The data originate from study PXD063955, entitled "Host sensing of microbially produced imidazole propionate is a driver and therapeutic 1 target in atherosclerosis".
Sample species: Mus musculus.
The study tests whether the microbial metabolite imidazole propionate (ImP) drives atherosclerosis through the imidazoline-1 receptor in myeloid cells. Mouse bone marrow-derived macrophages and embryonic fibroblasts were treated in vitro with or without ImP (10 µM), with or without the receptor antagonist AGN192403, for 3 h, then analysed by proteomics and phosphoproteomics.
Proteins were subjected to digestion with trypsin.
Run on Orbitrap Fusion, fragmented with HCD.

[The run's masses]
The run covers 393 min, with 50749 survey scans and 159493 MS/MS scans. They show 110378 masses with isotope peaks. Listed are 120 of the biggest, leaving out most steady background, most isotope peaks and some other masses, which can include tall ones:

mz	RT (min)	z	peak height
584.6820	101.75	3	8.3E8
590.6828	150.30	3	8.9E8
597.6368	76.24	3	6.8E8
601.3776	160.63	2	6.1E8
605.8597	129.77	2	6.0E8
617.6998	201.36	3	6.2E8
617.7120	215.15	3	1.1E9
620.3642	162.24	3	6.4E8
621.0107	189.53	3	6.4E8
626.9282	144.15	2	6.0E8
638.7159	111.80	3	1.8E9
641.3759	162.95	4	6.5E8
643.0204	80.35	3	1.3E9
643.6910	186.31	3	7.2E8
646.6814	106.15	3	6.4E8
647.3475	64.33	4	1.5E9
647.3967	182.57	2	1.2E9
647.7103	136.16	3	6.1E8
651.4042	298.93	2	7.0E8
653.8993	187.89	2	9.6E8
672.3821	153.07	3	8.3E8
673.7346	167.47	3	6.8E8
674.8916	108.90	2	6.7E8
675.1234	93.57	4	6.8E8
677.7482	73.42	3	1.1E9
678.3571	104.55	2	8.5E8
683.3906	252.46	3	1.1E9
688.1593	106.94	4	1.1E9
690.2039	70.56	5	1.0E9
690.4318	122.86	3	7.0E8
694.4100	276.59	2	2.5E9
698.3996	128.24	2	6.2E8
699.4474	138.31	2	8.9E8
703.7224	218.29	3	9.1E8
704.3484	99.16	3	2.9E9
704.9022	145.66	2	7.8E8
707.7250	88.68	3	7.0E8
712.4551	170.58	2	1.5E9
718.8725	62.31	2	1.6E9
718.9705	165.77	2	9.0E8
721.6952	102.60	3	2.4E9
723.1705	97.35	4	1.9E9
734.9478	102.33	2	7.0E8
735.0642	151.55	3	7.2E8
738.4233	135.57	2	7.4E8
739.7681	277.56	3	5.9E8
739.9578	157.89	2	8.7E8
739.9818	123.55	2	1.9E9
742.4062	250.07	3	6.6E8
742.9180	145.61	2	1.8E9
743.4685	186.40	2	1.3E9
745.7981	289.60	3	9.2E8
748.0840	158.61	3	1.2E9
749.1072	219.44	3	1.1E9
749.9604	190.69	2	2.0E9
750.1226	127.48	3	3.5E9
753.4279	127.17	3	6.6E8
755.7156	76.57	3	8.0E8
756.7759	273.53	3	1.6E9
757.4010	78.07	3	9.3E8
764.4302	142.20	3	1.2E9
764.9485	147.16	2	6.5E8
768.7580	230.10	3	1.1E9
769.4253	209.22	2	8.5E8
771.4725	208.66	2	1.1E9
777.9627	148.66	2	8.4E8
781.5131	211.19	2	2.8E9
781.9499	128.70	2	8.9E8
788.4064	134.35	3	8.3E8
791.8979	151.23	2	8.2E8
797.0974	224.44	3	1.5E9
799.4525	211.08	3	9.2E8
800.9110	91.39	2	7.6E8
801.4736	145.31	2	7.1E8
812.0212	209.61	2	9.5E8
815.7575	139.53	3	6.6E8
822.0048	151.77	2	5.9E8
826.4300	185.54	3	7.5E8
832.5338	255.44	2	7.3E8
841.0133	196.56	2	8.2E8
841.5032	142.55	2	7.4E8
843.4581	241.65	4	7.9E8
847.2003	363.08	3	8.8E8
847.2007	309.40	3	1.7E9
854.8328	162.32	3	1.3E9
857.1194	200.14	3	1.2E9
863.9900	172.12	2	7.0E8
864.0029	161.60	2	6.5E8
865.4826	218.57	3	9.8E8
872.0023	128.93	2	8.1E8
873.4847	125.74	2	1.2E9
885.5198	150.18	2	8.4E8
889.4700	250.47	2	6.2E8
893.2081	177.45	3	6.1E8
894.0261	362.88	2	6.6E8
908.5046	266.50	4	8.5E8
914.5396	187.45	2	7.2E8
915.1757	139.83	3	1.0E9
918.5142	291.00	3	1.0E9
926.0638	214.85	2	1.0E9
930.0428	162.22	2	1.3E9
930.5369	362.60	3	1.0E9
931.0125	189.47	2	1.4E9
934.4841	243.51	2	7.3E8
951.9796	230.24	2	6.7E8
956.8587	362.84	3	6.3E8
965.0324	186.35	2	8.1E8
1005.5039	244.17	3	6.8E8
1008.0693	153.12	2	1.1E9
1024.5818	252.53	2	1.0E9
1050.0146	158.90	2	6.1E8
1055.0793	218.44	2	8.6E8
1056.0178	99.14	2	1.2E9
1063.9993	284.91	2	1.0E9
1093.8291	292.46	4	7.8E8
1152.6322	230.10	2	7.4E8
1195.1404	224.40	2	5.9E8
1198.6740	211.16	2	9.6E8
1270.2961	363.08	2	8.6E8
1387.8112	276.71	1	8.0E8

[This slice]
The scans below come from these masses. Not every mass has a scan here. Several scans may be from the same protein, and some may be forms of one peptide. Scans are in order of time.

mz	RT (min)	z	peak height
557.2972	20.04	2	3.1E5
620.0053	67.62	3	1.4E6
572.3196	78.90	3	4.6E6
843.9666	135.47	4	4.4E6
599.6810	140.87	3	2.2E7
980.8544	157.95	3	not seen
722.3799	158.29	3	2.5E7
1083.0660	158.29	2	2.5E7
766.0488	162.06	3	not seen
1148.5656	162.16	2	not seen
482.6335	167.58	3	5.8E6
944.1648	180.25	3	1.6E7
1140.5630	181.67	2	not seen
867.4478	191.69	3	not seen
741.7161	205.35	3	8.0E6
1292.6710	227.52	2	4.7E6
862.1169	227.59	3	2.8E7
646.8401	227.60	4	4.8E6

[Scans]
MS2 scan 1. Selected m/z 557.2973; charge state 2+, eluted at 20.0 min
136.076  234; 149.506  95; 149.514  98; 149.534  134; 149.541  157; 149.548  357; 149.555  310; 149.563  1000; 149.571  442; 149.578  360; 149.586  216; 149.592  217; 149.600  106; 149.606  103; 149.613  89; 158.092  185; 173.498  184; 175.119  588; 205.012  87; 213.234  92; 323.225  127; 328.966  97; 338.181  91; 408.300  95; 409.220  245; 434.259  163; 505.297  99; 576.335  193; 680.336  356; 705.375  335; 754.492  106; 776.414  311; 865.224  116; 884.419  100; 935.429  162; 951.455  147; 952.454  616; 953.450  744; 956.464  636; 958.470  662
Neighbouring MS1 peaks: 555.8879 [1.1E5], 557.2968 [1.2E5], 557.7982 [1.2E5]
Potential peptides:
#1 [TMTpro]-EAAEAYR, 0.99
Marked peaks: imm(Y) (136.076), y1-NH3 (158.092), y1 (175.119), y2 (338.181), y3 (409.220), b1 (434.259), b2 (505.297), b3 (576.335), y6 (680.336), b4 (705.375), b5 (776.414)

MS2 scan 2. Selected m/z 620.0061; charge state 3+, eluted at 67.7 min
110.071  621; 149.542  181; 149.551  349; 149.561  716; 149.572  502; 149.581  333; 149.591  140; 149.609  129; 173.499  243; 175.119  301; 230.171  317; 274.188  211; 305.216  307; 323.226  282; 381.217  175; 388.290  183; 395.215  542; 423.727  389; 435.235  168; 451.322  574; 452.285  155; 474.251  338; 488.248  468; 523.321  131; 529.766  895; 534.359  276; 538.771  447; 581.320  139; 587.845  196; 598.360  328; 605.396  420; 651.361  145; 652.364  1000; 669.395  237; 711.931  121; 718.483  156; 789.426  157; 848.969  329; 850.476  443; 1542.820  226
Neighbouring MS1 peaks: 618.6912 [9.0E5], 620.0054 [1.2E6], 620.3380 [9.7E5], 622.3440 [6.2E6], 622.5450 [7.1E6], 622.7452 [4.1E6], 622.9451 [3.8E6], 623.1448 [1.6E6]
Potential peptides:
#1 [TMTpro]-FAEHGETLAM[Oxidation]K[TMTpro], 0.99
Marked peaks: imm(H) (110.071), intact tag (305.216), b4++ (395.215), b5++ (423.727), y1 (451.322), b1 (452.285), b6++ (488.248), b2 (523.321), b7-H2O++ (529.766), y2-CH4SO (534.359), b7++ (538.771), y2 (598.360), y3-CH4SO (605.396), b3 (652.364), y3 (669.395), y4-CH4SO (718.483), b4 (789.426)

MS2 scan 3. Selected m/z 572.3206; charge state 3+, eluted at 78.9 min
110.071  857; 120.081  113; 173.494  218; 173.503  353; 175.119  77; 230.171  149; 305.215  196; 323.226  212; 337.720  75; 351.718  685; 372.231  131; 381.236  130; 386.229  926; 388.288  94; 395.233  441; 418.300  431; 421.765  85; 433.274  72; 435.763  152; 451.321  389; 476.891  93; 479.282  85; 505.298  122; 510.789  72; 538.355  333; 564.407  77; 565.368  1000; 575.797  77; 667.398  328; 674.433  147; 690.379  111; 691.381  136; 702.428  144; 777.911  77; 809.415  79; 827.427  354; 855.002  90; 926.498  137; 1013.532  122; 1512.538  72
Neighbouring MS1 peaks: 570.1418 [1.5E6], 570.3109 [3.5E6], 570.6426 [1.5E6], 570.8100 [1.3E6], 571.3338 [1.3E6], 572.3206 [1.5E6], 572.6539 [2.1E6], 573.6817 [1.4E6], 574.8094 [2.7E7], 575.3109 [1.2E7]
Potential peptides:
#1 [TMTpro]-LFHSVC[Carbamidomethyl]ESK[TMTpro], 0.99
Marked peaks: imm(H) (110.071), imm(F) (120.081), intact tag (305.215), b3++ (351.718), b4-H2O++ (386.229), b4++ (395.233), b1 (418.300), b5-H2O++ (435.763), y1 (451.321), y2 (538.355), b2 (565.368), y7++ (575.797), y3 (667.398), a3 (674.433), b3 (702.428), y4-H2O (809.415), y4 (827.427), y5 (926.498), y6 (1013.532)

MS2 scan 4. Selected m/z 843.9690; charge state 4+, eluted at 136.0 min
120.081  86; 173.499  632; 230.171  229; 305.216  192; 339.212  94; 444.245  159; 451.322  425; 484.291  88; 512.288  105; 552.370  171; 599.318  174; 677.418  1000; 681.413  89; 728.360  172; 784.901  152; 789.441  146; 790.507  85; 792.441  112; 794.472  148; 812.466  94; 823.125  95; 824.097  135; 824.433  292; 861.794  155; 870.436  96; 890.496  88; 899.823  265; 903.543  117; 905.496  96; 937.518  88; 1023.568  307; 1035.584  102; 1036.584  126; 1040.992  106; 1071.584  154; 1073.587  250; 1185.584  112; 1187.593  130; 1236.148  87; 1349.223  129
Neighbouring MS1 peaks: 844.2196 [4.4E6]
Potential peptides:
#1 [TMTpro]-K[TMTpro]DDDDEEIGGPK[TMTpro]EELIPEK[TMTpro], 0.90
Marked peaks: intact tag (305.216), y3++ (339.212), y1 (451.322), b3++ (484.291), b5++ (599.318), y3 (677.418), b7++ (728.360), b8++ (784.901), y4 (790.507), b14+++ (824.097), b14+++ M+1 (824.433), b15+++ (861.794)

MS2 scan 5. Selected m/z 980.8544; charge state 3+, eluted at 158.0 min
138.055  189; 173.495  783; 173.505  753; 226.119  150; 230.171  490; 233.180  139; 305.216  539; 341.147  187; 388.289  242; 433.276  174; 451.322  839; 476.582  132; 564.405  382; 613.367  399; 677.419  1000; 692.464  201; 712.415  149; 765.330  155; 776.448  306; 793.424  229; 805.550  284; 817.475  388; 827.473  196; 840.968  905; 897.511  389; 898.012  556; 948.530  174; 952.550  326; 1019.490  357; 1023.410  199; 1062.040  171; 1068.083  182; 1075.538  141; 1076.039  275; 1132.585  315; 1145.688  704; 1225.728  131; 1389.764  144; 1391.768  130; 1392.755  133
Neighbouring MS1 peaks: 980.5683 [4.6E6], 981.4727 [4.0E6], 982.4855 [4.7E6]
Potential peptides:
#1 [TMTpro]-DDDDEEIGGPK[TMTpro]EELIPEK[TMTpro], 0.90
Marked peaks: intact tag (305.216), y1 (451.322), y3 (677.419), b4 (765.330), b13++ (1019.490), b6 (1023.410), b14++ (1076.039), b15++ (1132.585)
Probably co-isolated: [TMTpro]-QC[Carbamidomethyl]SLK[TMTpro]PTQEIPQDLQIK[TMTpro], 3+, precursor 980.23. Ions: y2 (564.405), y3 (692.464), b4 (793.424), y4 (805.550), y7 (1145.688), b5 (1225.728)

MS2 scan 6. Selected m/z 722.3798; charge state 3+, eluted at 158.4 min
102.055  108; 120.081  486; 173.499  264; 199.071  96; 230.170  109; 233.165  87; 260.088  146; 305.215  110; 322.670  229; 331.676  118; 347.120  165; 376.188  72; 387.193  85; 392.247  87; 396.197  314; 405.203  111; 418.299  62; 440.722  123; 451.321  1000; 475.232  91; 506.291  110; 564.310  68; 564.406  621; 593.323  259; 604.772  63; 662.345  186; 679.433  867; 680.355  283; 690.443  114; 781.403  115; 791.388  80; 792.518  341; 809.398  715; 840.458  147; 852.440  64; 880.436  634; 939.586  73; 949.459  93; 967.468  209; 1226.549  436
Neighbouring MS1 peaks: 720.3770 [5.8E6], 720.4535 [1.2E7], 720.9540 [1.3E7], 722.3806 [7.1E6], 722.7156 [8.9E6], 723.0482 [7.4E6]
Potential peptides:
#1 [TMTpro]-SNSSEASSGDFLDLK[TMTpro], 0.99
Marked peaks: imm(E) (102.055), imm(F) (120.081), int. SGD (260.088), intact tag (305.215), int. SSGD (347.120), int. DFL (376.188), b1 (392.247), y1 (451.321), b2 (506.291), y2 (564.406), b3 (593.323), b4-H2O (662.345), y3 (679.433), b4 (680.355), a5 (781.403), b5-H2O (791.388), y4 (792.518), b5 (809.398), a6 (852.440), b6 (880.436), y5 (939.586), b7-H2O (949.459), b7 (967.468), b10 (1226.549)

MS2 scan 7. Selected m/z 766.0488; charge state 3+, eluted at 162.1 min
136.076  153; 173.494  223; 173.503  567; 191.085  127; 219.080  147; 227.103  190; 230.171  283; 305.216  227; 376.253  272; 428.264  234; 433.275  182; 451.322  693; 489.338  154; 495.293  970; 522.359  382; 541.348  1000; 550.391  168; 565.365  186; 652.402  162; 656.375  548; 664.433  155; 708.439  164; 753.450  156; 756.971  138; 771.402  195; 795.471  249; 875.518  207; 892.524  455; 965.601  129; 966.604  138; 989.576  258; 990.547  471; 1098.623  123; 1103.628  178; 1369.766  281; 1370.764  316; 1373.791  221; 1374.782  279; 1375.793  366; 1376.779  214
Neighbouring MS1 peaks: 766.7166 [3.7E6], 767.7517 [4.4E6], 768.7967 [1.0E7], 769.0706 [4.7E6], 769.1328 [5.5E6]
Potential peptides:
#1 M[Oxidation]ASNIFGTPEENPPSWAK[TMTpro], 0.90
Marked peaks: a2 (191.085), b2 (219.080), intact tag (305.216), y1 (451.322), y6++ (495.293), y2 (522.359), y3 (708.439), y11-H2O++ (771.402), y4 (795.471), y5 (892.524), y6 (989.576), y7 (1103.628)

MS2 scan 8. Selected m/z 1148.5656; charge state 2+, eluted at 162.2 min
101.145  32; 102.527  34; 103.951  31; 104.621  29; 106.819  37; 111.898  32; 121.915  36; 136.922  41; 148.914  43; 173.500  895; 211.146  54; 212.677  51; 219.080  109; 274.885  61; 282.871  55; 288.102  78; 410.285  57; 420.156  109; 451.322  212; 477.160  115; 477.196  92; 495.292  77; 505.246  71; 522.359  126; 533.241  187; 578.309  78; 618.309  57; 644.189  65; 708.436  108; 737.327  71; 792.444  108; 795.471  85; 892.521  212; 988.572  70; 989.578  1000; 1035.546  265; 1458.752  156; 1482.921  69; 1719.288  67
The same neutral mass as scan 7, at another charge and at about the same time. Shared peaks include that scan's b2, y1, y2, y3, y4, y5 and y6.
Potential peptides:
#1 M[Oxidation]ASNIFGTPEENPPSWAK[TMTpro], 0.99
Marked peaks: b2 (219.080), b3-H2O (288.102), b4 (420.156), y1 (451.322), a5 (505.246), y2 (522.359), b5 (533.241), y3 (708.436), b7 (737.327), y4 (795.471), y5 (892.521), y6 (989.578), y10 (1458.752)

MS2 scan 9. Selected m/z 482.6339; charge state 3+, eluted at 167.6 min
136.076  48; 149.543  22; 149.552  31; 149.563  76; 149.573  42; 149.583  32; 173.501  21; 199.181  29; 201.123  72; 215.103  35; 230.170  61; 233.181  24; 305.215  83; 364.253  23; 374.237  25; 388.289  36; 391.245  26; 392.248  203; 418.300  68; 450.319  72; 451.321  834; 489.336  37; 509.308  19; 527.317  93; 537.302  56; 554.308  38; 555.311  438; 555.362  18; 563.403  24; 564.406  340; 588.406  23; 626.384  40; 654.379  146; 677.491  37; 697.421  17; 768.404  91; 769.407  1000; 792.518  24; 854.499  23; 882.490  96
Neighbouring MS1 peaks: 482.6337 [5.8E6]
Potential peptides:
#1 [TMTpro]-SYVDLLK[TMTpro], 0.99
Marked peaks: imm(Y) (136.076), int. VD (215.103), intact tag (305.215), a1 (364.253), b1 (392.248), y1 (451.321), a2 (527.317), b2-H2O (537.302), b2 (555.311), y2 (564.406), a3 (626.384), b3 (654.379), y3 (677.491), b4 (769.407), y4 (792.518), a5 (854.499), b5 (882.490)

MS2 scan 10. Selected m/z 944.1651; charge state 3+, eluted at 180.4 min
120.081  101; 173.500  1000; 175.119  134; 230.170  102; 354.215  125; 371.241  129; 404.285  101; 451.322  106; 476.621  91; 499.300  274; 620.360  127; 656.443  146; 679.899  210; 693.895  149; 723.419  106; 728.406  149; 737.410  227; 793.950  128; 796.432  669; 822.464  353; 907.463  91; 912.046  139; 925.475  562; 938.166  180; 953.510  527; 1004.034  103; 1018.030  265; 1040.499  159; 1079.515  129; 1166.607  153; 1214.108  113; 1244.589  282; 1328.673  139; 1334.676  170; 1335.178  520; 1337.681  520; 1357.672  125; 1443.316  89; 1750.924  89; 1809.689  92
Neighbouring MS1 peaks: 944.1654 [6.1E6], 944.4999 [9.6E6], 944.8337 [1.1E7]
Potential peptides:
#1 [TMTpro]-VLRPPGGGSNFSLGFDEPAEQPVR, 0.99
Marked peaks: imm(F) (120.081), y1 (175.119), y3-NH3 (354.215), y3 (371.241), b1 (404.285), y4 (499.300), b10++ (620.360), b3-NH3 (656.443), b11++ (693.895), b12-H2O++ (728.406), b12++ (737.410), b13++ (793.950), y7 (796.432), b14++ (822.464), y8-H2O (907.463), y8 (925.475), parent-H2O+++ (938.166), b16++ (953.510), b17++ (1018.030), y9 (1040.499), y21++ (1079.515), b20++ (1166.607), y23++ (1214.108), y11 (1244.589), y12 (1357.672)

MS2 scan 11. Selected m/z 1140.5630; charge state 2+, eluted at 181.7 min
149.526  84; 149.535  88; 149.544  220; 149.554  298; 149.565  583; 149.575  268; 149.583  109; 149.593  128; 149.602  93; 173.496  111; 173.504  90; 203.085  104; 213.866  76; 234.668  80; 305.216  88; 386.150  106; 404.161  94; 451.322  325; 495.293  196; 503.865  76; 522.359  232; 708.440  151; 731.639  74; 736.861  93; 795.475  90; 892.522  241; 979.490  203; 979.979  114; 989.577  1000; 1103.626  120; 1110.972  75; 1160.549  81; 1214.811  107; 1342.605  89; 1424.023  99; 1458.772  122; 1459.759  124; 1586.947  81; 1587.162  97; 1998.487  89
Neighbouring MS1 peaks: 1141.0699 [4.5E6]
Compared with scan 8, this peptide measures about 16.01 Da lighter. The peaks in common include that scan's y1, y2, y3, y4, y5, y6 and y10. Shifted by that mass: that scan's b4 to 404.161.
Potential peptides:
#1 MASNIFGTPEENPPSWAK[TMTpro], 0.99
Marked peaks: b2 (203.085), intact tag (305.216), b4-H2O (386.150), b4 (404.161), y1 (451.322), y2 (522.359), y3 (708.440), y4 (795.475), y5 (892.522), y6 (989.577), y7 (1103.626), y10 (1458.772)

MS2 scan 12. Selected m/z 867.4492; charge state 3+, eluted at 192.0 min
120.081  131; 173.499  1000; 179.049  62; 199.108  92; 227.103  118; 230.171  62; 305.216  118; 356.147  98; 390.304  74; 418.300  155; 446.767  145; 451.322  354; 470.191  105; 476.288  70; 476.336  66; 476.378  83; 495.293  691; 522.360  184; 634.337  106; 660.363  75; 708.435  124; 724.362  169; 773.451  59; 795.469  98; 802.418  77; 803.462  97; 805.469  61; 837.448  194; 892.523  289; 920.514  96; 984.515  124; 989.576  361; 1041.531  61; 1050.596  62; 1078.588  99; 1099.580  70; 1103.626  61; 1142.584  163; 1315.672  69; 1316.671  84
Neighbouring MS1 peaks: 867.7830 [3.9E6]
Against scan 7, the neutral mass is about 304.20 Da heavier. Recurring here: that scan's y1, y2, y3, y4, y5, y6, y6++ and y7.
Potential peptides:
#1 [TMTpro]-M[Oxidation]ASNIFGTPEENPPSWAK[TMTpro], 0.99
Marked peaks: imm(F) (120.081), int. TP (199.108), int. PE (227.103), intact tag (305.216), int. PEE (356.147), y5++ (446.767), y1 (451.322), int. PEEN (470.191), y6++ (495.293), y2 (522.360), b4-CH4SO (660.363), y3 (708.435), b4 (724.362), b5-CH4SO (773.451), y4 (795.469), b5 (837.448), y5 (892.523), b6-CH4SO (920.514), b6 (984.515), y6 (989.576), b7 (1041.531), b8-CH4SO (1078.588), y7 (1103.626), b8 (1142.584)

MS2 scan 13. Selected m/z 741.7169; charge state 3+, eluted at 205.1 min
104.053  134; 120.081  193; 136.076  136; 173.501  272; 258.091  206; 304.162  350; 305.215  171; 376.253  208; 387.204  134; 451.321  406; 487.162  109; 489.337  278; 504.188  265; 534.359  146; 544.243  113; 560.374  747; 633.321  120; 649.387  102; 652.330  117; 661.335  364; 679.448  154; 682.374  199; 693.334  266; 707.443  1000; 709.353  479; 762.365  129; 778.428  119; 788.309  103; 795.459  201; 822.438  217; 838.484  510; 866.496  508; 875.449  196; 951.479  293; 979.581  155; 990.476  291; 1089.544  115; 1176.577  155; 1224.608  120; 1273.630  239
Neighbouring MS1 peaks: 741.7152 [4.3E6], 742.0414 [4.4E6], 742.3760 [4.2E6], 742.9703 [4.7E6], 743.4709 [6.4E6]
Potential peptides:
#1 [TMTpro]-ALAFMPPGYEEDM[Oxidation]K[TMTpro], 0.45
#2 [TMTpro]-ALAFMPP[Oxidation]GYEEDMK[TMTpro], 0.30
These differ only in where the modification sits.
Marked peaks (first sequence): imm(M) (104.053), imm(F) (120.081), imm(Y) (136.076), intact tag (305.215), b1 (376.253), y1 (451.321), b2 (489.337), y2-CH4SO (534.359), int. PPGYE (544.243), b3 (560.374), y3-CH4SO (649.387), y9-CH4SO++ (661.335), a4 (679.448), y9++ (693.334), b4 (707.443), y4-CH4SO (778.428), b5 (838.484), y8-CH4SO (1224.608)

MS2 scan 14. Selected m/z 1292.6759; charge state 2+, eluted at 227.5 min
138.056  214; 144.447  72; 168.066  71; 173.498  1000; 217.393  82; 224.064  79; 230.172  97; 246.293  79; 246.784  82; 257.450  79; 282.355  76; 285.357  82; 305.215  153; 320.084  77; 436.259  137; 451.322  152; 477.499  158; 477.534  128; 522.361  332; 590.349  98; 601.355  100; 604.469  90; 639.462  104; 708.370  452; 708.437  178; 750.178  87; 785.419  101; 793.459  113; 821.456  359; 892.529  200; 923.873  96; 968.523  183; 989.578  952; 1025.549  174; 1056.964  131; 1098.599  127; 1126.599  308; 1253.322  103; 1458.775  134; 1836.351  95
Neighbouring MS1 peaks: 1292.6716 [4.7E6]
Relative to scan 11, the neutral mass is about 304.23 Da heavier. The peaks in common include that scan's y1, y2, y3, y5, y6 and y10. Moved by the same mass: scan 11's b4 to 708.370.
Potential peptides:
#1 [TMTpro]-MASNIFGTPEENPPSWAK[TMTpro], 0.99
Marked peaks: intact tag (305.215), b1 (436.259), y1 (451.322), y2 (522.361), b4 (708.370), y3 (708.437), a5 (793.459), b5 (821.456), y5 (892.529), b6 (968.523), y6 (989.578), b7 (1025.549), a8 (1098.599), b8 (1126.599), y10 (1458.775)

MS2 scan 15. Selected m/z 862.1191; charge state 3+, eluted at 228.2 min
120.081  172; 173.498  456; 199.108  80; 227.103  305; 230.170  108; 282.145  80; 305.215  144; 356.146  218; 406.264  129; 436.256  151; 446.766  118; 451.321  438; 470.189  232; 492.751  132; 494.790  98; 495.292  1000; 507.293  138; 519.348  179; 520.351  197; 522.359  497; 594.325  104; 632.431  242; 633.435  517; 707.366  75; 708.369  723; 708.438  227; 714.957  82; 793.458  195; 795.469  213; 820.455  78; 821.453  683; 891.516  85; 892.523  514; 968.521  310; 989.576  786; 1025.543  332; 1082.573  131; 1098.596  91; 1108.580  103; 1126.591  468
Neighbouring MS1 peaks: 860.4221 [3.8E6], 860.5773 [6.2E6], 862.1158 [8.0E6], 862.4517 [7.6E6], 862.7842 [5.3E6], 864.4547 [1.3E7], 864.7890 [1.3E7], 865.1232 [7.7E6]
The same neutral mass as scan 14, at another charge. Shared peaks include scan 14's b6, b7, b8, y1, y2, y3, y5 and y6.
Potential peptides:
#1 [TMTpro]-MASNIFGTPEENPPSWAK[TMTpro], 0.99
Marked peaks: imm(F) (120.081), int. TP (199.108), int. PE (227.103), int. PPS (282.145), intact tag (305.215), int. PEE (356.146), b1 (436.256), y5++ (446.766), y1 (451.321), int. PEEN (470.189), y6++ (495.292), b2 (507.293), y2 (522.359), b3 (594.325), b4 (708.369), y3 (708.438), a5 (793.458), y4 (795.469), b5 (821.453), y5 (892.523), b6 (968.521), y6 (989.576), b7 (1025.543), a8 (1098.596), b8-H2O (1108.580), b8 (1126.591)

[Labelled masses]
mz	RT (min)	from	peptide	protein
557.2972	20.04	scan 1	[TMTpro]-EAAEAYR	Naa15
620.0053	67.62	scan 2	[TMTpro]-FAEHGETLAM[Oxidation]K[TMTpro]	Naa15 (or a close relative)
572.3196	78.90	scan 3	[TMTpro]-LFHSVC[Carbamidomethyl]ESK[TMTpro]	Naa15
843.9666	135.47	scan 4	[TMTpro]-K[TMTpro]DDDDEEIGGPK[TMTpro]EELIPEK[TMTpro]	Naa15
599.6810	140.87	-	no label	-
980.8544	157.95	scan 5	[TMTpro]-DDDDEEIGGPK[TMTpro]EELIPEK[TMTpro]	Naa15
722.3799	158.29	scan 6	[TMTpro]-SNSSEASSGDFLDLK[TMTpro]	Jpt1
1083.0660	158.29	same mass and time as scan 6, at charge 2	[TMTpro]-SNSSEASSGDFLDLK[TMTpro]	Jpt1
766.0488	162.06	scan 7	M[Oxidation]ASNIFGTPEENPPSWAK[TMTpro]	Jpt1
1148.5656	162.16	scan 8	M[Oxidation]ASNIFGTPEENPPSWAK[TMTpro]	Jpt1
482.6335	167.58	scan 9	[TMTpro]-SYVDLLK[TMTpro]	Naa15
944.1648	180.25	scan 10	[TMTpro]-VLRPPGGGSNFSLGFDEPAEQPVR	Jpt1
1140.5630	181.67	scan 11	MASNIFGTPEENPPSWAK[TMTpro]	Jpt1
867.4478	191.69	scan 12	[TMTpro]-M[Oxidation]ASNIFGTPEENPPSWAK[TMTpro]	Jpt1
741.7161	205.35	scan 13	[TMTpro]-ALAFMPPGYEEDM[Oxidation]K[TMTpro] (only a guess)	Naa15, if the peptide is right
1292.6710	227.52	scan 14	[TMTpro]-MASNIFGTPEENPPSWAK[TMTpro]	Jpt1
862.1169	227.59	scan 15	[TMTpro]-MASNIFGTPEENPPSWAK[TMTpro]	Jpt1
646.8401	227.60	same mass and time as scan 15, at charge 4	[TMTpro]-MASNIFGTPEENPPSWAK[TMTpro]	Jpt1

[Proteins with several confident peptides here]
- Scans 1, 2, 3, 4, 5 and 9: 6 peptides of N-alpha-acetyltransferase 15, NatA auxiliary subunit (Naa15, Q80UM3). These scans cover residues 42-52, 537-543, 628-646, 715-723 and 818-824 of its 865 residues. 1 of the peptides could also come from a close relative. Scan 13 may belong here too.
- Scans 6, 7, 8, 10, 11, 12, 14 and 15: 3 peptides of Jupiter microtubule associated homolog 1 (Jpt1, P97825). These scans cover residues 20-43, 47-64 and 85-99 of its 154 residues.